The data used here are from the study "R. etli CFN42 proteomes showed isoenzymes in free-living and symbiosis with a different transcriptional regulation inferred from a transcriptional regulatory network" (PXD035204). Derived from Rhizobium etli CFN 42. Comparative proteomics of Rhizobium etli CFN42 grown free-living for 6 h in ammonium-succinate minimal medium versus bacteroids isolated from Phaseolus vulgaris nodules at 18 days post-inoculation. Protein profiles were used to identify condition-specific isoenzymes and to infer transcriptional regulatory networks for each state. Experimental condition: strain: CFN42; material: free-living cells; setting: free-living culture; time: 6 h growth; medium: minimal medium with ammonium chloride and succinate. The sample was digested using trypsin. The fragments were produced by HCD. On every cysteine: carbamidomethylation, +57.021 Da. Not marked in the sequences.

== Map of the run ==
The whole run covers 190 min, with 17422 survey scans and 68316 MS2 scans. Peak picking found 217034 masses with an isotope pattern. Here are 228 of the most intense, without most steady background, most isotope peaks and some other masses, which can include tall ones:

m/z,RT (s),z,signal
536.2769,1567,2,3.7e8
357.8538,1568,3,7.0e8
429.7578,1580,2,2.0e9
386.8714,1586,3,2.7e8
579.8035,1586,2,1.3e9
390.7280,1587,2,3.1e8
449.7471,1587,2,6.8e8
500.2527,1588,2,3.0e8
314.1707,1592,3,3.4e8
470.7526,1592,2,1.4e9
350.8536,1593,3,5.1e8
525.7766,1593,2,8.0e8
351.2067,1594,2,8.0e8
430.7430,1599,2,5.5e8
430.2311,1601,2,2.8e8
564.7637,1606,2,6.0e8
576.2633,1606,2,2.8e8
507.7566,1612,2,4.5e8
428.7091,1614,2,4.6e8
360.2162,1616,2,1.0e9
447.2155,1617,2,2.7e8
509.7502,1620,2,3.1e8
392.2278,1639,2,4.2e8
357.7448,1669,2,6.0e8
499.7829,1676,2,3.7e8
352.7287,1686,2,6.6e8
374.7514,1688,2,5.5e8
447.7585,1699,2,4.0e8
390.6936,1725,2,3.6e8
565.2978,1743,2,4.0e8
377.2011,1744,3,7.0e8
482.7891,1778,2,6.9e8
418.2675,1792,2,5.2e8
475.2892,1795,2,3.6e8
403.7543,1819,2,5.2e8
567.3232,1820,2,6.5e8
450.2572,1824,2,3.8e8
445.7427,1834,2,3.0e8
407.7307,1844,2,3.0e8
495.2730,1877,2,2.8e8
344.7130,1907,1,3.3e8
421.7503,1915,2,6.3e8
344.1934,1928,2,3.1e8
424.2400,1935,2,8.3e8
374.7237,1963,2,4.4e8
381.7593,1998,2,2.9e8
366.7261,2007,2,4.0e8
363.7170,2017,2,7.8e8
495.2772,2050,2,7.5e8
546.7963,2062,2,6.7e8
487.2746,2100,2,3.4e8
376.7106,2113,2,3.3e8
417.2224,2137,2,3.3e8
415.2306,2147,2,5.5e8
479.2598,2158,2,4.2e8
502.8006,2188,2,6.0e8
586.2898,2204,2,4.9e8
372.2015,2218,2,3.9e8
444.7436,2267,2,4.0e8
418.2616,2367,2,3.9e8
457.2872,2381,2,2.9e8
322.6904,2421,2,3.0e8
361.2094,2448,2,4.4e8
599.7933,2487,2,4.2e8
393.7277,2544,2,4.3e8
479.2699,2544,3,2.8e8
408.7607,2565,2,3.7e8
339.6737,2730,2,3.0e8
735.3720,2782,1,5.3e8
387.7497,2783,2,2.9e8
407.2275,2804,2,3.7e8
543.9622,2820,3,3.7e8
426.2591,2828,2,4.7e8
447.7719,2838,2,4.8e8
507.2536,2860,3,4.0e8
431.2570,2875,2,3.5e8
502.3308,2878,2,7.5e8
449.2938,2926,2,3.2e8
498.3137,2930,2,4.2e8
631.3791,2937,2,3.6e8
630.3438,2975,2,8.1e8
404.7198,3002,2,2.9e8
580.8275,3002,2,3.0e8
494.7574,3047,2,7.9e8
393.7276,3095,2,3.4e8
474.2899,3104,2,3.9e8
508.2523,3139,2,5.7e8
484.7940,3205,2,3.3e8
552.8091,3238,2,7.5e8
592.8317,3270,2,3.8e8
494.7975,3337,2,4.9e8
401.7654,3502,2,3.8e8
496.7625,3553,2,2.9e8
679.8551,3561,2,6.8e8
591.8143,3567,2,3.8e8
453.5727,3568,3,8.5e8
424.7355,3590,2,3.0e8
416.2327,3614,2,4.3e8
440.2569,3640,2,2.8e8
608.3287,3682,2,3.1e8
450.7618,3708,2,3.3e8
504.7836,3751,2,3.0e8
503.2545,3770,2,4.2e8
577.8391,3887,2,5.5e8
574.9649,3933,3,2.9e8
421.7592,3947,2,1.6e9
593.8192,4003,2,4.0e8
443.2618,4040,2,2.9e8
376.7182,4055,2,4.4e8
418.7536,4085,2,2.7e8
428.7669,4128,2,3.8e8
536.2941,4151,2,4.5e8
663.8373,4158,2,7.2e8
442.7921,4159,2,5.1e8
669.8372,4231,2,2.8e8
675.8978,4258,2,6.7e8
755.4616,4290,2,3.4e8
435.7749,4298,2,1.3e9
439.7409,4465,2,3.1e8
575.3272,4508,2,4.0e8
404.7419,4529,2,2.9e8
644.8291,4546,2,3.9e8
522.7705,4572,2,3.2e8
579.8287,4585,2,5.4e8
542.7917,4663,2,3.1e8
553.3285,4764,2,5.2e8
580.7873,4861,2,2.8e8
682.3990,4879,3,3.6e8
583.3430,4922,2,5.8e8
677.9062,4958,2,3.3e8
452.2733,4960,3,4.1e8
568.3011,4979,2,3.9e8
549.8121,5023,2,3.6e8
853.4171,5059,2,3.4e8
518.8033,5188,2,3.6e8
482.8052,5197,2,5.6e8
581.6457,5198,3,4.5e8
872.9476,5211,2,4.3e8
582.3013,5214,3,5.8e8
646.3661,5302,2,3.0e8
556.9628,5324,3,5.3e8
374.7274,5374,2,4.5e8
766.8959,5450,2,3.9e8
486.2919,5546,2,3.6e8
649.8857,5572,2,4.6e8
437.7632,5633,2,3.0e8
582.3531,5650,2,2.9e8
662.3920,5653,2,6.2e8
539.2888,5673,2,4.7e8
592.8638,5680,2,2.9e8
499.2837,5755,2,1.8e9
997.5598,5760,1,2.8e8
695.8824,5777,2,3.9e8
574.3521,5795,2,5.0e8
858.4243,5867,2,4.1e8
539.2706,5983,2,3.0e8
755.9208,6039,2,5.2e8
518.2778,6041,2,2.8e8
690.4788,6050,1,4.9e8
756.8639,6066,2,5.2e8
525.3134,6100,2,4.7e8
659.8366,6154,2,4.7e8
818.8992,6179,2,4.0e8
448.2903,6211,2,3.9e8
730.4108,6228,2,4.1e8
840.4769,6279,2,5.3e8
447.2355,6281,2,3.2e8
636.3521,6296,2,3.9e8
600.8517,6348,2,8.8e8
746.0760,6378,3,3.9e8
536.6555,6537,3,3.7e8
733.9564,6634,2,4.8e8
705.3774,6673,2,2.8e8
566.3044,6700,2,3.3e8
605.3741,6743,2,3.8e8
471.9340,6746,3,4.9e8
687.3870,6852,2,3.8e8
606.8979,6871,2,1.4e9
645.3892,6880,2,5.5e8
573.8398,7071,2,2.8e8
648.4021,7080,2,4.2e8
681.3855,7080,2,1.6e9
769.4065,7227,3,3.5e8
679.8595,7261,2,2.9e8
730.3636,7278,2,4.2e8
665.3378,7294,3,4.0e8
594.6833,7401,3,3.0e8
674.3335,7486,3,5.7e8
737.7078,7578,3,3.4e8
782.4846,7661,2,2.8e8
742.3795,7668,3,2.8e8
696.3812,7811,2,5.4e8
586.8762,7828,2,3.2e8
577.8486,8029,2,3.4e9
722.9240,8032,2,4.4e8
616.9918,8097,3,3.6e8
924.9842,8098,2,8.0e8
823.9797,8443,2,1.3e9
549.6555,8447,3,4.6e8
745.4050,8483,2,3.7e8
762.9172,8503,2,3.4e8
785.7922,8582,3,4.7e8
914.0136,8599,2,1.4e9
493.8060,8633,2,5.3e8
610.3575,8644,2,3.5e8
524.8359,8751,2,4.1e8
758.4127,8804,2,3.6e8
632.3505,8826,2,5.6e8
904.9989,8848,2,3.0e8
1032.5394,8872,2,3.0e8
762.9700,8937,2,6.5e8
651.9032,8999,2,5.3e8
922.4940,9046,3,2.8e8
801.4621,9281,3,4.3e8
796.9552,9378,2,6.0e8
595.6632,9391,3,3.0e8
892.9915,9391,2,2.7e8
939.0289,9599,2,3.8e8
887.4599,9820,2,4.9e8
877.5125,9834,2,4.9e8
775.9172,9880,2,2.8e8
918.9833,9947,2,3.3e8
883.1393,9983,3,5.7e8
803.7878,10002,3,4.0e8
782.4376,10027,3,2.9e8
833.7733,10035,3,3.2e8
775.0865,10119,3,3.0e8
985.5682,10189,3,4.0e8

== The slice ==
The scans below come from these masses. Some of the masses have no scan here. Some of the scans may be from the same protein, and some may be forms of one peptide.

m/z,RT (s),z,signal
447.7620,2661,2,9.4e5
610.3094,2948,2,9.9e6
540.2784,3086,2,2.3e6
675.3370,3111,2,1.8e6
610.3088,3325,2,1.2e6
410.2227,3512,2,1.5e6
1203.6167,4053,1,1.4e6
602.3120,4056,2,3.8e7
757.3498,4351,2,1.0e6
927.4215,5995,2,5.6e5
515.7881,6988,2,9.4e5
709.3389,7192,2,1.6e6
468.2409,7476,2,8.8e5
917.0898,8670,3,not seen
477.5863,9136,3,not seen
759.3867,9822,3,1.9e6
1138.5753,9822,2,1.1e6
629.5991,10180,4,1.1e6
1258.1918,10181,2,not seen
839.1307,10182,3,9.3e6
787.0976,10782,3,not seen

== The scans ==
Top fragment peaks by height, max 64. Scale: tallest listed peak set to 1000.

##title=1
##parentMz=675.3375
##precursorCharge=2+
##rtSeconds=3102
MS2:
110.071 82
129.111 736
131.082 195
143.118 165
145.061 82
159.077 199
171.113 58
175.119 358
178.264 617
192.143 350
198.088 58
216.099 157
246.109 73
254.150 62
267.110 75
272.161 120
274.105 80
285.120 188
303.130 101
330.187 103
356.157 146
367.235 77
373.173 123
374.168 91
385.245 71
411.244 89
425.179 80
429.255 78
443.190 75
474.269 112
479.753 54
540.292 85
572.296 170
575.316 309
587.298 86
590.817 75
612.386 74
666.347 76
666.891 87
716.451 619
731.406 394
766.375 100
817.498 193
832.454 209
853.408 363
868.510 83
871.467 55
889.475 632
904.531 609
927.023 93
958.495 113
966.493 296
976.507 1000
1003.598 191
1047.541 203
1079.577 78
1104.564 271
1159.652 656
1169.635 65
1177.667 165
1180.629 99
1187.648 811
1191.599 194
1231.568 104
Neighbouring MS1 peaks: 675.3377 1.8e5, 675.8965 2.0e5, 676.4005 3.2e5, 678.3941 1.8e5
Proposed sequence: SASGASGTGVTGLER
ID confidence: very high, 99%
Lower-ranked matches: none
From: Transcriptional regulator protein (RHE_CH02648, Q2K6W7)
Matched peaks: 131.082 -> a2; 159.077 -> b2; 175.119 -> y1; 198.088 -> internal ASG-H2O; 216.099 -> internal ASG; 246.109 -> b3; 254.150 -> internal TGL-H2O; 272.161 -> internal TGL; 285.120 -> b4-H2O; 303.130 -> b4; 356.157 -> b5-H2O; 374.168 -> b5; 443.190 -> b6-H2O; 474.269 -> y4; 479.753 -> y10-H2O 2+; 575.316 -> y5; 587.298 -> y13-H2O 2+; 731.406 -> y7; 832.454 -> y8; 871.467 -> y9-H2O; 889.475 -> y9; 958.495 -> y10-H2O; 976.507 -> y10; 1047.541 -> y11; 1104.564 -> y12; 1191.599 -> y13

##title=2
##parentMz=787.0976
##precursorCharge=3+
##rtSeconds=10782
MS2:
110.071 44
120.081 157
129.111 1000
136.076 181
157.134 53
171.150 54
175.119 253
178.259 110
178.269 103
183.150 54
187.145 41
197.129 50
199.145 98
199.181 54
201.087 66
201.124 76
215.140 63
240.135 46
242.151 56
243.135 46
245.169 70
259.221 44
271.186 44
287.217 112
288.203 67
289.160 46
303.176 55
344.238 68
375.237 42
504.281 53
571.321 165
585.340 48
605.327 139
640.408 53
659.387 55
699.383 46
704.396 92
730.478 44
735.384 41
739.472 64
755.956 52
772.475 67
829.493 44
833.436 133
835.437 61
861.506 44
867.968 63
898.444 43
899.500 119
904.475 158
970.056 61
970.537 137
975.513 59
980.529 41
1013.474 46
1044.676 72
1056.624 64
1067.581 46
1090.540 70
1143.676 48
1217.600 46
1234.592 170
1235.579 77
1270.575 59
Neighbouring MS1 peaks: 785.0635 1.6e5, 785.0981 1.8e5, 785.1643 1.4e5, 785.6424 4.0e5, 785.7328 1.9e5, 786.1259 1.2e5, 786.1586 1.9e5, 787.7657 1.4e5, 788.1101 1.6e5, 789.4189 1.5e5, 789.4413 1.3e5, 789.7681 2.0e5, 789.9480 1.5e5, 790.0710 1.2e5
Proposed sequence: VVVTGLGIVSSIGSDAAEVTESLR
ID confidence: very high, 99%
Lower-ranked matches: none
From: 3-oxoacyl-[acyl-carrier-protein] synthase 1 (fabB, Q2KE03)
Matched peaks: 171.150 -> a2; 175.119 -> y1; 199.145 -> b2; 288.203 -> y2; 375.237 -> y3; 504.281 -> y4; 605.327 -> y5; 704.396 -> y6; 739.472 -> b8; 833.436 -> y7; 904.475 -> y8; 975.513 -> y9; 1090.540 -> y10; 1234.592 -> y12

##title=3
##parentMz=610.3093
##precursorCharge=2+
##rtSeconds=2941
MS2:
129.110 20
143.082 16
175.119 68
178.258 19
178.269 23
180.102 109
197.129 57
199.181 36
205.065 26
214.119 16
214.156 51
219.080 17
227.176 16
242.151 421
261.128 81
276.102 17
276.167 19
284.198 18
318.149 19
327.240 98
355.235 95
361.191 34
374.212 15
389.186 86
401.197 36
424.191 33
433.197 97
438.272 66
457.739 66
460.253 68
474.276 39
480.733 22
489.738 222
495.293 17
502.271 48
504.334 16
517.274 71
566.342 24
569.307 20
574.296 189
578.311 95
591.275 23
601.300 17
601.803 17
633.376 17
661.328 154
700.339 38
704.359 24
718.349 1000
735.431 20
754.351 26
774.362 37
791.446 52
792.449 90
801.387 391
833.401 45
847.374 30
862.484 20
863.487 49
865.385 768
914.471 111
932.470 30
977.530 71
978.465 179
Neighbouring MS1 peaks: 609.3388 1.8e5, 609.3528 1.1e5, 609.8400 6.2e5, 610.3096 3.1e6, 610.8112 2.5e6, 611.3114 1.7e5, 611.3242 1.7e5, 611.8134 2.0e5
Proposed sequence: AGIIM(+15.99)GSGGPSTR
ID confidence: very high, 99%
Lower-ranked matches: none
From: 3-oxoacyl-[acyl-carrier-protein] synthase 1 (fabB, Q2KE03)
Matched peaks: 175.119 -> y1; 199.181 -> internal II-CO; 205.065 -> internal M(+15.99)G; 214.156 -> a3; 227.176 -> internal II; 242.151 -> b3; 261.128 -> internal IM(+15.99); 276.167 -> y2; 284.198 -> internal GII; 318.149 -> internal IM(+15.99)G; 327.240 -> a4; 355.235 -> b4; 374.212 -> internal IIM(+15.99); 401.197 -> y9-CH4SO 2+; 424.191 -> y9-H2O 2+; 433.197 -> y9 2+; 438.272 -> b5-CH4SO; 457.739 -> y10-CH4SO 2+; 460.253 -> y4; 474.276 -> a5; 480.733 -> y10-H2O 2+; 489.738 -> y10 2+; 495.293 -> b6-CH4SO; 502.271 -> b5; 517.274 -> y5; 574.296 -> y6; 578.311 -> precursor-CH4SO 2+; 601.300 -> precursor-H2O 2+; 601.803 -> precursor-NH3 2+; 661.328 -> y7; 700.339 -> y8-H2O; 718.349 -> y8; 801.387 -> y9-CH4SO; 847.374 -> y9-H2O; 865.385 -> y9; 914.471 -> y10-CH4SO; 978.465 -> y10

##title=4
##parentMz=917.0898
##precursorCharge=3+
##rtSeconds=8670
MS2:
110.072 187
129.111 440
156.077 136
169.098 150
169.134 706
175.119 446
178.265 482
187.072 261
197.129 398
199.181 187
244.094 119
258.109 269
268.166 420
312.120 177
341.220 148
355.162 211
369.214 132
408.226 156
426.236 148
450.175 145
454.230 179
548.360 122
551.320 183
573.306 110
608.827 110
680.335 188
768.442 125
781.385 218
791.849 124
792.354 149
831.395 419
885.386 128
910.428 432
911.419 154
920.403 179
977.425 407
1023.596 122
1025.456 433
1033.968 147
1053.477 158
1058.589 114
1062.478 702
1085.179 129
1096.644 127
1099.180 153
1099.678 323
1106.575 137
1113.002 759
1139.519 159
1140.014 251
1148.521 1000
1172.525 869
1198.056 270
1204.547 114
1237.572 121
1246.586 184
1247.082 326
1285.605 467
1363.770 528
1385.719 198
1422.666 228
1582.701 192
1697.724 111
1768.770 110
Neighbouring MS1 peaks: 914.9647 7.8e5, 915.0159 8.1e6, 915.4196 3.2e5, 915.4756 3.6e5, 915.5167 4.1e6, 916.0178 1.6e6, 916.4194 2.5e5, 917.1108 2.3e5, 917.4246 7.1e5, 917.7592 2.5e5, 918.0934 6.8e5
Proposed sequence: ADAPVATGINAADCHLFDETGTAFER
ID confidence: very high, 99%
Lower-ranked matches: none
From: Probable sugar uptake ABC transporter, ATP-binding protein (RHE_PE00371, Q2K110)
Matched peaks: 110.072 -> H immonium; 169.098 -> internal AP; 169.134 -> internal PV-CO; 175.119 -> y1; 187.072 -> b2; 197.129 -> internal PV; 258.109 -> b3; 268.166 -> internal APV; 355.162 -> b4; 369.214 -> internal PVAT; 426.236 -> a5; 454.230 -> b5; 680.335 -> y6; 781.385 -> y7; 791.849 -> y13 2+; 792.354 -> y13 2+ isotope; 831.395 -> y23 3+; 910.428 -> y8; 911.419 -> precursor-NH3 3+; 977.425 -> y17 2+; 1025.456 -> y9; 1033.968 -> y18 2+; 1053.477 -> y19-H2O 2+; 1062.478 -> y19 2+; 1113.002 -> y20 2+; 1139.519 -> y21-H2O 2+; 1140.014 -> y21-NH3 2+; 1148.521 -> y21 2+; 1172.525 -> y10; 1198.056 -> y22 2+; 1237.572 -> y23-H2O 2+; 1246.586 -> y23 2+; 1247.082 -> y23 2+ isotope; 1285.605 -> y11; 1422.666 -> y12; 1582.701 -> y13; 1697.724 -> y14; 1768.770 -> y15

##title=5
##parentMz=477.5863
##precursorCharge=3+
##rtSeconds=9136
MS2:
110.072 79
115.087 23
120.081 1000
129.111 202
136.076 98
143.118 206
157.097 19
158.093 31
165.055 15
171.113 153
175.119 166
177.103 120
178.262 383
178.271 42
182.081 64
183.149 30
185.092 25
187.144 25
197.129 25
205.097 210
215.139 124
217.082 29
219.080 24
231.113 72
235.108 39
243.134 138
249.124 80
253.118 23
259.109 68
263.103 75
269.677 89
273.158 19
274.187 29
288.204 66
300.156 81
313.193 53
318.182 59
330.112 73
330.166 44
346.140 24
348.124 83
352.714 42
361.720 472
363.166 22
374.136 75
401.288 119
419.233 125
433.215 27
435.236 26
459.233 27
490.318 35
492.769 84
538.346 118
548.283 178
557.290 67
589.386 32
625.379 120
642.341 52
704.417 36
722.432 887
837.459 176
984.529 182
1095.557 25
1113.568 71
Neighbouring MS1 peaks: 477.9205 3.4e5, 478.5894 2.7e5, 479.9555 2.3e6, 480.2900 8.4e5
Proposed sequence: FGLEFDPSHLIR
ID confidence: very high, 99%
Lower-ranked matches: none
From: Hypothetical conserved protein (RHE_PF00569, Q2JY79)
Matched peaks: 110.072 -> H immonium; 120.081 -> F immonium; 143.118 -> internal GL-CO; 157.097 -> internal PS-CO; 158.093 -> y1-NH3; 171.113 -> internal GL; 175.119 -> y1; 177.103 -> a2; 185.092 -> internal PS; 205.097 -> b2; 215.139 -> internal LE-CO; 235.108 -> internal FD-CO; 243.134 -> internal LE; 263.103 -> internal FD; 269.677 -> y4 2+; 288.204 -> y2; 300.156 -> internal GLE; 313.193 -> y5 2+; 318.182 -> b3; 352.714 -> y6-H2O 2+; 361.720 -> y6 2+; 401.288 -> y3; 419.233 -> y7 2+; 435.236 -> internal PSHL; 492.769 -> y8 2+; 538.346 -> y4; 548.283 -> y9-H2O 2+; 557.290 -> y9 2+; 625.379 -> y5; 642.341 -> y11 2+; 704.417 -> y6-H2O; 722.432 -> y6; 837.459 -> y7; 984.529 -> y8; 1095.557 -> y9-H2O; 1113.568 -> y9

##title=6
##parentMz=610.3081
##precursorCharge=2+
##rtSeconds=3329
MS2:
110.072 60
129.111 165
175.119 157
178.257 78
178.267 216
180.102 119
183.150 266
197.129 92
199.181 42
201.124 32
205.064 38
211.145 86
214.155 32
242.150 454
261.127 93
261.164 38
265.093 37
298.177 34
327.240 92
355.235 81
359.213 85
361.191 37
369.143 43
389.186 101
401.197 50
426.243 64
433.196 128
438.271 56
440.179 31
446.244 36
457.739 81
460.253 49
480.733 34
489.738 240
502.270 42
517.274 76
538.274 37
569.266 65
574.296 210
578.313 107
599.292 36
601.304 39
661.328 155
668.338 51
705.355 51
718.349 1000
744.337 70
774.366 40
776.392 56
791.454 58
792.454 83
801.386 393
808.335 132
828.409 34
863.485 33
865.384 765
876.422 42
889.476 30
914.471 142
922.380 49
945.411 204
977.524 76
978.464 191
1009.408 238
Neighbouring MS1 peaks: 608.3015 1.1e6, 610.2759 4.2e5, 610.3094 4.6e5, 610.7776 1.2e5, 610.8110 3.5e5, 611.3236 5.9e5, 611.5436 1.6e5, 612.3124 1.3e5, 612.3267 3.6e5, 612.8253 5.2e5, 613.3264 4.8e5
The same precursor as scan 3, but 6 min later. Recurring here: that scan's y5, y6, y7, y8, y9, y9 2+, y10 and y10 2+.
Proposed sequence: AGIIM(+15.99)GSGGPSTR
ID confidence: very high, 99%
Lower-ranked matches: none
From: 3-oxoacyl-[acyl-carrier-protein] synthase 1 (fabB, Q2KE03)
Matched peaks: 175.119 -> y1; 205.064 -> internal M(+15.99)G; 214.155 -> a3; 242.150 -> b3; 261.127 -> internal IM(+15.99); 327.240 -> a4; 355.235 -> b4; 401.197 -> y9-CH4SO 2+; 433.196 -> y9 2+; 438.271 -> b5-CH4SO; 457.739 -> y10-CH4SO 2+; 460.253 -> y4; 480.733 -> y10-H2O 2+; 489.738 -> y10 2+; 502.270 -> b5; 517.274 -> y5; 574.296 -> y6; 578.313 -> precursor-CH4SO 2+; 601.304 -> precursor-H2O 2+; 661.328 -> y7; 718.349 -> y8; 801.386 -> y9-CH4SO; 865.384 -> y9; 914.471 -> y10-CH4SO; 978.464 -> y10

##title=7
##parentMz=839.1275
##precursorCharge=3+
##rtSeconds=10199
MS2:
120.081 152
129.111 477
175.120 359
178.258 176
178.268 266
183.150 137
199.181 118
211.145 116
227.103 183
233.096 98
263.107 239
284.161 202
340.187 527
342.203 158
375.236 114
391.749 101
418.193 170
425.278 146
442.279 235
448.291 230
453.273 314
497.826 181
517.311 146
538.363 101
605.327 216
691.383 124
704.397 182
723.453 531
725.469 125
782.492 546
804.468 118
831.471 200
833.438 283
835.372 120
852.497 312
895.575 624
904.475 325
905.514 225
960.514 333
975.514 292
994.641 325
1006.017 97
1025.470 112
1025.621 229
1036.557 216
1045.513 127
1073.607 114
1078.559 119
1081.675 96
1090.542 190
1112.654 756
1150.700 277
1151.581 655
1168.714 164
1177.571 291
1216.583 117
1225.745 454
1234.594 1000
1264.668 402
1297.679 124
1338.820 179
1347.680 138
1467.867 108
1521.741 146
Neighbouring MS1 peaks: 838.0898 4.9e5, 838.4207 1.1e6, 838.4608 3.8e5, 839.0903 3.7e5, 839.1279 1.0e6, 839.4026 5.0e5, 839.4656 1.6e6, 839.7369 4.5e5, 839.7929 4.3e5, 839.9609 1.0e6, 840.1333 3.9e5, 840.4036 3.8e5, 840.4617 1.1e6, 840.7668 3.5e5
Compared with scan 2, this peptide measures about 156.09 Da heavier. Shared peaks include that scan's y3, y5, y6, y7, y8, y9, y10 and y12. Shifted by that mass: scan 2's b8 to 895.575 (b9 here).
Proposed sequence: RVVVTGLGIVSSIGSDAAEVTESLR
ID confidence: very high, 99%
Lower-ranked matches: none
From: 3-oxoacyl-[acyl-carrier-protein] synthase 1 (fabB, Q2KE03)
Matched peaks: 175.120 -> y1; 375.236 -> y3; 391.749 -> b8 2+; 448.291 -> b9 2+; 497.826 -> b10 2+; 605.327 -> y5; 704.397 -> y6; 725.469 -> b7; 782.492 -> b8; 833.438 -> y7; 895.575 -> b9; 904.475 -> y8; 975.514 -> y9; 994.641 -> b10; 1081.675 -> b11; 1090.542 -> y10; 1150.700 -> b12-H2O; 1168.714 -> b12; 1177.571 -> y11; 1216.583 -> y12-H2O; 1234.594 -> y12; 1338.820 -> b14; 1347.680 -> y13; 1521.741 -> y15

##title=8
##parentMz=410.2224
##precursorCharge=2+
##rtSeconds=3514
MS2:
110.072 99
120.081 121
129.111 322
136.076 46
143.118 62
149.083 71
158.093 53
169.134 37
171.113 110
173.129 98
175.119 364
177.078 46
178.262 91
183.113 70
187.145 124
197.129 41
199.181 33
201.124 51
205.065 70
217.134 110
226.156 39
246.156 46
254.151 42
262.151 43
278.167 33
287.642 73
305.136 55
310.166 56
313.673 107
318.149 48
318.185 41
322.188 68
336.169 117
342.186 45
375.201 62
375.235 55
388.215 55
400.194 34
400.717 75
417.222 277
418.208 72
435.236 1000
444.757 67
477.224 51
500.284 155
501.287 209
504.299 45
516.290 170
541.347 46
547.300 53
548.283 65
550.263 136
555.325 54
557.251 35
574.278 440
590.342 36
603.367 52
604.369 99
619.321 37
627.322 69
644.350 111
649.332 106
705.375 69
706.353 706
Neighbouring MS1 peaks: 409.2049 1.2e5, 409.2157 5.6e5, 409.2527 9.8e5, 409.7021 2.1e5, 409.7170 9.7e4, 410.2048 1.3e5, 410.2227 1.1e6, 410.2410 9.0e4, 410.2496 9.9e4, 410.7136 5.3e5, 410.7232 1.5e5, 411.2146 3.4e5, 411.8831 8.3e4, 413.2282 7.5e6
Proposed sequence: IGVDPYR
ID confidence: high, 90%
Lower-ranked matches: none
From: Hypothetical conserved protein (RHE_PF00569, Q2JY79)
Matched peaks: 136.076 -> Y immonium; 143.118 -> a2; 158.093 -> y1-NH3; 171.113 -> b2; 175.119 -> y1; 418.208 -> y3-NH3; 435.236 -> y3; 550.263 -> y4; 649.332 -> y5; 706.353 -> y6

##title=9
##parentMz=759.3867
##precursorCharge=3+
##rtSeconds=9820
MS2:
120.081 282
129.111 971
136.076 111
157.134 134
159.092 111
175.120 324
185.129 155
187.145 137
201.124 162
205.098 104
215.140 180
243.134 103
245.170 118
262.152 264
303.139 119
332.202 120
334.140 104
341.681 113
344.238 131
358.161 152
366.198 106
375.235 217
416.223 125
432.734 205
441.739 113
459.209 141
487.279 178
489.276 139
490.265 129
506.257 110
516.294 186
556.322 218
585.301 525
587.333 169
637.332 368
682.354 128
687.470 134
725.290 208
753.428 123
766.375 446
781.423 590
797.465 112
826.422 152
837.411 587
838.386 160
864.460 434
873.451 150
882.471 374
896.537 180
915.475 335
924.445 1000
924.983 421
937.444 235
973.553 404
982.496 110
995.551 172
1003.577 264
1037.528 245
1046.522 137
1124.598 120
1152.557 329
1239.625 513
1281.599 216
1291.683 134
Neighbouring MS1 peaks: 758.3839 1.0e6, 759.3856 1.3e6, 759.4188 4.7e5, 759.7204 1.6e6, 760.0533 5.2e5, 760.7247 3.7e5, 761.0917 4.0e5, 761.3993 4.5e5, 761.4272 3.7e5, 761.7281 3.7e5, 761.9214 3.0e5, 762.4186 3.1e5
Proposed sequence: RLAEDPVTLEDLSAEFDISR
ID confidence: very high, 99%
Lower-ranked matches: none
From: RNA polymerase sigma factor RpoH (rpoH1, Q2K4Y1)
Matched peaks: 120.081 -> F immonium; 157.134 -> internal LA-CO; 175.120 -> y1; 185.129 -> internal LA; 187.145 -> internal TL-CO; 201.124 -> internal VT; 215.140 -> internal TL; 243.134 -> internal LE; 262.152 -> y2; 341.681 -> b6 2+; 358.161 -> internal LED; 375.235 -> y3; 432.734 -> b8-H2O 2+; 441.739 -> b8 2+; 459.209 -> internal TLED; 489.276 -> b9-H2O 2+; 490.265 -> y4; 585.301 -> b5; 637.332 -> y5; 682.354 -> b6; 753.428 -> a7; 766.375 -> y6; 781.423 -> b7; 837.411 -> y7; 864.460 -> b8-H2O; 882.471 -> b8; 924.445 -> y8; 995.551 -> b9; 1037.528 -> y9; 1124.598 -> b10; 1152.557 -> y10; 1239.625 -> b11; 1281.599 -> y11

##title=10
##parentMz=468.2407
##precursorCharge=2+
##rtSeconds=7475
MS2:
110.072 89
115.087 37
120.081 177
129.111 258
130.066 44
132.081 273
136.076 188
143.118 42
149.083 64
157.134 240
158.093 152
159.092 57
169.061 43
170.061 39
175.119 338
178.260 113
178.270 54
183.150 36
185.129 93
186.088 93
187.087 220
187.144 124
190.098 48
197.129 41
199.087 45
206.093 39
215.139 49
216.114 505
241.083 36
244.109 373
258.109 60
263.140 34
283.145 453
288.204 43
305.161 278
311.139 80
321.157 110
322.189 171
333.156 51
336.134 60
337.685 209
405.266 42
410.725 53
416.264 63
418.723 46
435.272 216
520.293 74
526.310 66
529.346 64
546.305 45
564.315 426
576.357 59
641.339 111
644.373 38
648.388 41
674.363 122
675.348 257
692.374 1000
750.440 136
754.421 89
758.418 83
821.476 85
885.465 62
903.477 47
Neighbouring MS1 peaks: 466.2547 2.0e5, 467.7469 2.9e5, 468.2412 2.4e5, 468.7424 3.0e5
Proposed sequence: GWQELFR
ID confidence: high, 90%
Lower-ranked matches: none
From: Hypothetical conserved protein (RHE_PF00569, Q2JY79)
Matched peaks: 120.081 -> F immonium; 158.093 -> y1-NH3; 159.092 -> W immonium; 175.119 -> y1; 216.114 -> a2; 244.109 -> b2; 258.109 -> internal QE; 305.161 -> y2-NH3; 322.189 -> y2; 337.685 -> y5-H2O 2+; 435.272 -> y3; 546.305 -> y4-H2O; 564.315 -> y4; 674.363 -> y5-H2O; 675.348 -> y5-NH3; 692.374 -> y5

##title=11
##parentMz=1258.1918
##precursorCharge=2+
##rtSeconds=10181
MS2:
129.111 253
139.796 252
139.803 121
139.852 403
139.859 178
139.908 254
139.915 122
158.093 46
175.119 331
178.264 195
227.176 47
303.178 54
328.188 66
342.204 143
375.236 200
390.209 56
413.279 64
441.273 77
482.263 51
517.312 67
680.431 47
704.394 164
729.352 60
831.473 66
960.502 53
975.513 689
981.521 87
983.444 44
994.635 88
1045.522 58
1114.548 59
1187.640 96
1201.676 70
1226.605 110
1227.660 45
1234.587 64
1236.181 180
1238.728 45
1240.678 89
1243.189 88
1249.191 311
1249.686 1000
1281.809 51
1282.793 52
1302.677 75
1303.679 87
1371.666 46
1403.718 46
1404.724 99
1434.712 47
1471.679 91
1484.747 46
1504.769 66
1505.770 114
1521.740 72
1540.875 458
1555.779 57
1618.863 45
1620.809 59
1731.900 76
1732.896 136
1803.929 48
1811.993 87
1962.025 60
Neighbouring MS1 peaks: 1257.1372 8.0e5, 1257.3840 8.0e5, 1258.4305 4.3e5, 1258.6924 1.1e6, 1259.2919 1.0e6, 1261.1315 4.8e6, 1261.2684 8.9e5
Same neutral mass as scan 7, in a different charge state and at about the same time. Recurring here: that scan's b10, y1, y3, y6, y9, y12 and y15.
Proposed sequence: RVVVTGLGIVSSIGSDAAEVTESLR
ID confidence: high, 90%
Lower-ranked matches: none
From: 3-oxoacyl-[acyl-carrier-protein] synthase 1 (fabB, Q2KE03)
Matched peaks: 158.093 -> y1-NH3; 175.119 -> y1; 375.236 -> y3; 704.394 -> y6; 975.513 -> y9; 994.635 -> b10; 1234.587 -> y12; 1249.191 -> precursor-H2O 2+; 1249.686 -> precursor-NH3 2+; 1434.712 -> y14; 1521.740 -> y15; 1540.875 -> b16; 1620.809 -> y16; 1811.993 -> b19

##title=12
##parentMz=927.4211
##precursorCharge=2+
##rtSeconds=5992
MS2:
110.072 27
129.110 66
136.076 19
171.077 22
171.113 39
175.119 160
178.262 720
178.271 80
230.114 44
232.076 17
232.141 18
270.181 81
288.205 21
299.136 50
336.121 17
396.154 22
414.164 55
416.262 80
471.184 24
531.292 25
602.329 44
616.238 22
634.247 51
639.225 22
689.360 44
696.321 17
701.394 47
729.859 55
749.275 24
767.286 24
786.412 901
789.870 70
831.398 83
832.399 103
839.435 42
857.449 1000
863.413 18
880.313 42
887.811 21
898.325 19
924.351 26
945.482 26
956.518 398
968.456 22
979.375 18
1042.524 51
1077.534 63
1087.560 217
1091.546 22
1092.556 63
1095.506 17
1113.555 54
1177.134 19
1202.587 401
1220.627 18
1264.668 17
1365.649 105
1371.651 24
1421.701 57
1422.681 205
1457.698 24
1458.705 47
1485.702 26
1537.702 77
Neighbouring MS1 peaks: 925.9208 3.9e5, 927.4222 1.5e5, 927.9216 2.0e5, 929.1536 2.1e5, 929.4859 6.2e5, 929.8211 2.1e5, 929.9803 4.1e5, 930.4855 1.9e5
Proposed sequence: GATSDGYDMVAPSGEGAIR
ID confidence: very high, 99%
Lower-ranked matches: none
From: 3-oxoacyl-[acyl-carrier-protein] synthase 1 (fabB, Q2KE03)
Matched peaks: 136.076 -> Y immonium; 171.113 -> internal VA; 175.119 -> y1; 230.114 -> b3; 288.205 -> y2; 299.136 -> b4-H2O; 336.121 -> internal DGY; 414.164 -> b5-H2O; 416.262 -> y4; 471.184 -> b6-H2O; 602.329 -> y6; 634.247 -> b7-H2O; 689.360 -> y7; 749.275 -> b8-H2O; 767.286 -> b8; 786.412 -> y8; 839.435 -> y9-H2O; 857.449 -> y9; 880.313 -> b9-H2O; 898.325 -> b9; 956.518 -> y10; 1087.560 -> y11; 1202.587 -> y12; 1365.649 -> y13; 1422.681 -> y14; 1537.702 -> y15

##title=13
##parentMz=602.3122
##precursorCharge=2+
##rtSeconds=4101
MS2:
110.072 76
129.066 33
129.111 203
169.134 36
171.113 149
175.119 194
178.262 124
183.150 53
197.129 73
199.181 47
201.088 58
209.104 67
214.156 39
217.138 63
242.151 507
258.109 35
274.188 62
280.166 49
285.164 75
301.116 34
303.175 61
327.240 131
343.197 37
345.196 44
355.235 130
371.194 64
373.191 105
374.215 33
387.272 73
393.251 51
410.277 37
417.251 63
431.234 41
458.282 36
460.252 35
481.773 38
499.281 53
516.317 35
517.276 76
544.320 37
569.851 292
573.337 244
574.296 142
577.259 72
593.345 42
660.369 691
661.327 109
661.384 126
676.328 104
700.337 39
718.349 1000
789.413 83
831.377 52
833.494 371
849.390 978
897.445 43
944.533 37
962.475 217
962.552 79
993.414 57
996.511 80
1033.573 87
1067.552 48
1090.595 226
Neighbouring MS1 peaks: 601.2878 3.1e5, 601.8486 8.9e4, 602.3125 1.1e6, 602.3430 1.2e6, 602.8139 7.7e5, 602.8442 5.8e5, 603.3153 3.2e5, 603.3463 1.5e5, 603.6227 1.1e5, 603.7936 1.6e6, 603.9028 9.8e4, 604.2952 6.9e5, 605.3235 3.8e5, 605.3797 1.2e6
Compared with scan 6, the neutral mass is about 15.99 Da lighter. The peaks in common include scan 6's b3, b4, y1, y4, y5, y6, y7 and y8. Moved by the same mass: scan 6's y9 to 849.390, y10 to 962.475.
Proposed sequence: AGIIMGSGGPSTR
ID confidence: very high, 99%
Lower-ranked matches: none
From: 3-oxoacyl-[acyl-carrier-protein] synthase 1 (fabB, Q2KE03)
Matched peaks: 129.066 -> b2; 171.113 -> internal GI; 175.119 -> y1; 214.156 -> a3; 242.151 -> b3; 327.240 -> a4; 355.235 -> b4; 460.252 -> y4; 517.276 -> y5; 574.296 -> y6; 661.327 -> y7; 700.337 -> y8-H2O; 718.349 -> y8; 831.377 -> y9-H2O; 849.390 -> y9; 962.475 -> y10

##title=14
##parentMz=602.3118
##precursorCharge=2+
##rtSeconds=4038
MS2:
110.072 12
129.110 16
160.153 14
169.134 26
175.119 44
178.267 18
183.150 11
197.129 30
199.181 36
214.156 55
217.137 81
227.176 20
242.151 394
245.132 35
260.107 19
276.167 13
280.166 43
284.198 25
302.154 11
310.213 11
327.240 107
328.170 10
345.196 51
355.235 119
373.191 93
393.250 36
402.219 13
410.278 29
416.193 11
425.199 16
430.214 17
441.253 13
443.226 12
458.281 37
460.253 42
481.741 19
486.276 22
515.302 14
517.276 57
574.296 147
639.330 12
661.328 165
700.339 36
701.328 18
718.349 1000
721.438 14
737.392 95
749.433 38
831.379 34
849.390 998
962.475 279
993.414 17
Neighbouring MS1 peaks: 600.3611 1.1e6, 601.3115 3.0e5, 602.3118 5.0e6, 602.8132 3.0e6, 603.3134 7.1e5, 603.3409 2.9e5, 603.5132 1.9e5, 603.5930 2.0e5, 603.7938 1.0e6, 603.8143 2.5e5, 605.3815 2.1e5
The same precursor as scan 13. Recurring here: scan 13's y1, y4, y5, y6, y7, y8, y9 and y10.
Proposed sequence: AGIIMGSGGPSTR
ID confidence: very high, 99%
Lower-ranked matches: none
From: 3-oxoacyl-[acyl-carrier-protein] synthase 1 (fabB, Q2KE03)
Matched peaks: 175.119 -> y1; 199.181 -> internal II-CO; 214.156 -> a3; 217.137 -> internal IM-CO; 227.176 -> internal II; 242.151 -> b3; 245.132 -> internal IM; 276.167 -> y2; 284.198 -> internal GII; 302.154 -> internal IMG; 327.240 -> a4; 355.235 -> b4; 416.193 -> y9-H2O 2+; 425.199 -> y9 2+; 443.226 -> y4-NH3; 458.281 -> a5; 460.253 -> y4; 481.741 -> y10 2+; 486.276 -> b5; 517.276 -> y5; 574.296 -> y6; 661.328 -> y7; 700.339 -> y8-H2O; 701.328 -> y8-NH3; 718.349 -> y8; 831.379 -> y9-H2O; 849.390 -> y9; 962.475 -> y10

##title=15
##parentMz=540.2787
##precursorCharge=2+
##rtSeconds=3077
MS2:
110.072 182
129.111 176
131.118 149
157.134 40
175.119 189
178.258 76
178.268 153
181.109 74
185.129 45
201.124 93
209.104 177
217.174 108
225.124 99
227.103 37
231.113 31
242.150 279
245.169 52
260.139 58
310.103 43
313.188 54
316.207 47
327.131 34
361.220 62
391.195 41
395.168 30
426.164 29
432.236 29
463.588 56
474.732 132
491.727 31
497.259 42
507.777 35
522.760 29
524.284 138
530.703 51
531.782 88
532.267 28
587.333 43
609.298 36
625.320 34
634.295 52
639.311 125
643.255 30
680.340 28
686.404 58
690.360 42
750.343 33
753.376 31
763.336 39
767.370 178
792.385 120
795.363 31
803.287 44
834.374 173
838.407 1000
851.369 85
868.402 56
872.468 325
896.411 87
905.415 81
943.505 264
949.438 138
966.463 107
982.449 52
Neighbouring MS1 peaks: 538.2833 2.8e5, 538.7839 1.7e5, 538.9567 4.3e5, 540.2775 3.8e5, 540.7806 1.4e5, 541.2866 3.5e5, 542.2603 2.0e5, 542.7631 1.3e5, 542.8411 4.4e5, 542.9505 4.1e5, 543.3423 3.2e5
Proposed sequence: IQAQDYSVR
ID confidence: very high, 99%
Lower-ranked matches: none
From: Transcriptional regulator protein (RHE_CH02648, Q2K6W7)
Matched peaks: 175.119 -> y1; 225.124 -> b2-NH3; 242.150 -> b2; 313.188 -> b3; 361.220 -> y3; 474.732 -> y8-H2O 2+; 524.284 -> y4; 639.311 -> y5; 750.343 -> y6-NH3; 767.370 -> y6; 838.407 -> y7; 949.438 -> y8-NH3; 966.463 -> y8
Probable co-eluting peptide: HAGEVMLAPR (2+), giving 209.104 -> b2; 395.168 -> b4; 587.333 -> y5; 686.404 -> y6; 872.468 -> y8; 943.505 -> y9

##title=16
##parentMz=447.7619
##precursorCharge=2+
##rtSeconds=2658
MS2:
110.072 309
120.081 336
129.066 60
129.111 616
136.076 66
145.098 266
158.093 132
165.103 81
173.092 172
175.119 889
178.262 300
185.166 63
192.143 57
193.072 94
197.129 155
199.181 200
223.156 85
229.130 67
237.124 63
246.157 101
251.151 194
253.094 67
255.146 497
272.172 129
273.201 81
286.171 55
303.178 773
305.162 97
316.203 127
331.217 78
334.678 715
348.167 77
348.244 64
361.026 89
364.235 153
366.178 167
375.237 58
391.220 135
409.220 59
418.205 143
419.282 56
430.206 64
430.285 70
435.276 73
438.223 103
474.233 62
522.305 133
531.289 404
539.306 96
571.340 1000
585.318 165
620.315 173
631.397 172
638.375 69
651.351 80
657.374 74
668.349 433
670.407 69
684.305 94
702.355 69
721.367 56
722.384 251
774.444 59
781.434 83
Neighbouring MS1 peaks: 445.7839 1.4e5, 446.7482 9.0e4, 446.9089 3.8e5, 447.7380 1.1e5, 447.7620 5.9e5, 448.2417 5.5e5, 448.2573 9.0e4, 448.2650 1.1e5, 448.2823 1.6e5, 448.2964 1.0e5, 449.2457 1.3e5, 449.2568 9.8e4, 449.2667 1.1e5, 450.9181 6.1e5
Proposed sequence: ILHLDQR
ID confidence: very high, 99%
Lower-ranked matches: none
From: Probable sugar uptake ABC transporter, ATP-binding protein (RHE_PE00371, Q2K110)
Matched peaks: 110.072 -> H immonium; 158.093 -> y1-NH3; 175.119 -> y1; 199.181 -> a2; 303.178 -> y2; 334.678 -> y5 2+; 364.235 -> b3; 366.178 -> internal HLD; 391.220 -> y6 2+; 418.205 -> y3; 531.289 -> y4; 668.349 -> y5; 781.434 -> y6
Probable co-eluting peptide: TAAEIYAR (2+), giving 173.092 -> b2; 246.157 -> y2; 409.220 -> y3; 522.305 -> y4; 651.351 -> y5; 722.384 -> y6

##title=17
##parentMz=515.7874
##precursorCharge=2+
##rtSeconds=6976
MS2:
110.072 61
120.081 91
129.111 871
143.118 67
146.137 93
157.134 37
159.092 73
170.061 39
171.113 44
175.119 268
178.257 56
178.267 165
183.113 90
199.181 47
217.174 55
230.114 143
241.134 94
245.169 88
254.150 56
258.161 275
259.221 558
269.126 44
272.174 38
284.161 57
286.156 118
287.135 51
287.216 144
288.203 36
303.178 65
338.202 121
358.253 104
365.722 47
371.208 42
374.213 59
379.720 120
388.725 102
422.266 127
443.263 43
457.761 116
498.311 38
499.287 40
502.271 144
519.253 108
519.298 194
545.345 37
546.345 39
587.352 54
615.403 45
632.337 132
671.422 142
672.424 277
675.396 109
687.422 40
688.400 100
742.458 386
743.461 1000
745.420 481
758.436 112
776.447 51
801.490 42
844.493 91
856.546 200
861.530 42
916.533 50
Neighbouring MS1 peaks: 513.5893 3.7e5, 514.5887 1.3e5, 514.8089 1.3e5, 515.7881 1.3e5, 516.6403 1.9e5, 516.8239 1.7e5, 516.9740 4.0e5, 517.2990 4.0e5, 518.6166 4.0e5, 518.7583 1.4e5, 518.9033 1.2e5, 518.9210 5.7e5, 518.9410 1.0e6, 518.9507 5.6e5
Proposed sequence: WVLLTDAGR
ID confidence: high, 90%
Lower-ranked matches: none
From: Probable transcriptional regulator protein, MarR family (RHE_CH00282, Q2KDI1)
Matched peaks: 159.092 -> W immonium; 175.119 -> y1; 258.161 -> a2; 286.156 -> b2; 303.178 -> y3; 519.253 -> y5; 632.337 -> y6; 745.420 -> y7; 844.493 -> y8

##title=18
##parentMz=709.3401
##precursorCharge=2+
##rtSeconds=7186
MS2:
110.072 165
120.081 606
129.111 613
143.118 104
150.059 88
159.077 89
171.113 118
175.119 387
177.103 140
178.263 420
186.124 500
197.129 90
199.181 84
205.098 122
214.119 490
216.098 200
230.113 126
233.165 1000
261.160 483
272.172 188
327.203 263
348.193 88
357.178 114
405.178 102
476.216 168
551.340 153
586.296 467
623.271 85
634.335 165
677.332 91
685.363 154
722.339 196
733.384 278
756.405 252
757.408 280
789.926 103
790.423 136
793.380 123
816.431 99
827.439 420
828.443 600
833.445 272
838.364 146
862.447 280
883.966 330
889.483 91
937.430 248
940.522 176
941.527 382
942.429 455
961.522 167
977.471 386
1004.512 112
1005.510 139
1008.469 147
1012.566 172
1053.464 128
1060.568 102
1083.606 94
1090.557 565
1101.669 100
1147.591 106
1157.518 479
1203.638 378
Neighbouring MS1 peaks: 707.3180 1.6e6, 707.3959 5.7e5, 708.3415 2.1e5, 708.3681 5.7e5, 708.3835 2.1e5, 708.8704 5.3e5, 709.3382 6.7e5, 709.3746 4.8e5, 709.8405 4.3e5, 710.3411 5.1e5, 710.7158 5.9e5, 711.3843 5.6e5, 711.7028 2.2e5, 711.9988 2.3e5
Proposed sequence: FLSQGGAWNHVAM
ID confidence: low, 55%
Lower-ranked matches: none
From: 3-oxoacyl-[acyl-carrier-protein] synthase 1 (fabB, Q2KE03), if the peptide is right
Matched peaks: 110.072 -> H immonium; 120.081 -> F immonium; 150.059 -> y1; 233.165 -> a2; 261.160 -> b2; 348.193 -> b3; 942.429 -> y9; 1053.464 -> y10-NH3; 1157.518 -> y11

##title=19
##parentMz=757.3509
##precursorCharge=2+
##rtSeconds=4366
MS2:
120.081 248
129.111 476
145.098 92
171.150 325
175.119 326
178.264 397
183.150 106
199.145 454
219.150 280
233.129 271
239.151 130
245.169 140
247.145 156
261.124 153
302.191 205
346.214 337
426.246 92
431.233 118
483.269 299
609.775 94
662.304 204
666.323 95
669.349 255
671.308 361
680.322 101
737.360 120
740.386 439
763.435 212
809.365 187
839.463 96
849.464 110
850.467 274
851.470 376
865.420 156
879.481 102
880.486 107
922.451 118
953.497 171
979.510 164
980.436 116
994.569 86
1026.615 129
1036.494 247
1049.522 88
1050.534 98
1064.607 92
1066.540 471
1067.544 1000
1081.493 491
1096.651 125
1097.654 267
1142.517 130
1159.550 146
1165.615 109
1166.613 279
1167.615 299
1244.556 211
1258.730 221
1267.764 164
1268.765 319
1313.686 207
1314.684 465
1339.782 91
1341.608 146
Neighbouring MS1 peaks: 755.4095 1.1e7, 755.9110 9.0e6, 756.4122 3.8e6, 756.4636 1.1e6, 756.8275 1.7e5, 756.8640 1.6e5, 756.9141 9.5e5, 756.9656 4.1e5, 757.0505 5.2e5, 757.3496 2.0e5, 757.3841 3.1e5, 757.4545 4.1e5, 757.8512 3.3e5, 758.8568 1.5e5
Proposed sequence: TAPYTDQAQTFDR
ID confidence: very high, 99%
Lower-ranked matches: none
From: Transcriptional regulator protein (RHE_CH02648, Q2K6W7)
Matched peaks: 120.081 -> F immonium; 145.098 -> a2; 175.119 -> y1; 662.304 -> y11-H2O 2+; 666.323 -> y5; 671.308 -> y11 2+; 737.360 -> y6; 865.420 -> y7; 980.436 -> y8; 1081.493 -> y9; 1244.556 -> y10; 1341.608 -> y11

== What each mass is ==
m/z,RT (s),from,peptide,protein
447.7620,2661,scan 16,ILHLDQR,"Probable sugar uptake ABC transporter, ATP-binding protein (Q2K110)"
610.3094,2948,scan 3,AGIIM(+15.99)GSGGPSTR,fabB
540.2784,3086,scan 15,IQAQDYSVR,Transcriptional regulator protein (Q2K6W7)
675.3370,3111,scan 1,SASGASGTGVTGLER,Transcriptional regulator protein (Q2K6W7)
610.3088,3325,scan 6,AGIIM(+15.99)GSGGPSTR,fabB
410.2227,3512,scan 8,IGVDPYR,Hypothetical conserved protein (Q2JY79)
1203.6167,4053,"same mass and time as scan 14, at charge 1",AGIIMGSGGPSTR,fabB
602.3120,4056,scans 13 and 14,AGIIMGSGGPSTR,fabB
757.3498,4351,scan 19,TAPYTDQAQTFDR,Transcriptional regulator protein (Q2K6W7)
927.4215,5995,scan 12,GATSDGYDMVAPSGEGAIR,fabB
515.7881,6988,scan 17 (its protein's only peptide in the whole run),WVLLTDAGR,"Probable transcriptional regulator protein, MarR family (Q2KDI1) (rests on one peptide)"
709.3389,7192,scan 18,FLSQGGAWNHVAM (uncertain),"fabB, if the peptide is right"
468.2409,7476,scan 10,GWQELFR,Hypothetical conserved protein (Q2JY79)
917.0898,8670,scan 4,ADAPVATGINAADCHLFDETGTAFER,"Probable sugar uptake ABC transporter, ATP-binding protein (Q2K110)"
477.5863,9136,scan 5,FGLEFDPSHLIR,Hypothetical conserved protein (Q2JY79)
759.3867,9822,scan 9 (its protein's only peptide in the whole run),RLAEDPVTLEDLSAEFDISR,rpoH1 (rests on one peptide)
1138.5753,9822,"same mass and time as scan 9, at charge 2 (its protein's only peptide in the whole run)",RLAEDPVTLEDLSAEFDISR,rpoH1 (rests on one peptide)
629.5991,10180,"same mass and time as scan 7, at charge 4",RVVVTGLGIVSSIGSDAAEVTESLR,fabB
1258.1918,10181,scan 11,RVVVTGLGIVSSIGSDAAEVTESLR,fabB
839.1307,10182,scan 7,RVVVTGLGIVSSIGSDAAEVTESLR,fabB
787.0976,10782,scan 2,VVVTGLGIVSSIGSDAAEVTESLR,fabB

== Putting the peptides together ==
- Scans 1, 15 and 19: 3 peptides of Transcriptional regulator protein (RHE_CH02648, Q2K6W7). These scans cover residues 197-209, 329-343 and 470-478 of its 785 residues.
- Scans 2, 3, 6, 7, 11, 12, 13 and 14: 4 peptides of 3-oxoacyl-[acyl-carrier-protein] synthase 1 (fabB, Q2KE03). These scans cover residues 3-27, 102-114 and 264-282 of its 410 residues. Scan 18 may belong here too.
- Scans 4 and 16: 2 peptides of Probable sugar uptake ABC transporter, ATP-binding protein (RHE_PE00371, Q2K110). These scans cover residues 120-126 and 335-360 of its 377 residues.
- Scans 5, 8 and 10: 3 peptides of Hypothetical conserved protein (RHE_PF00569, Q2JY79). These scans cover residues 153-159 and 166-184 of its 284 residues.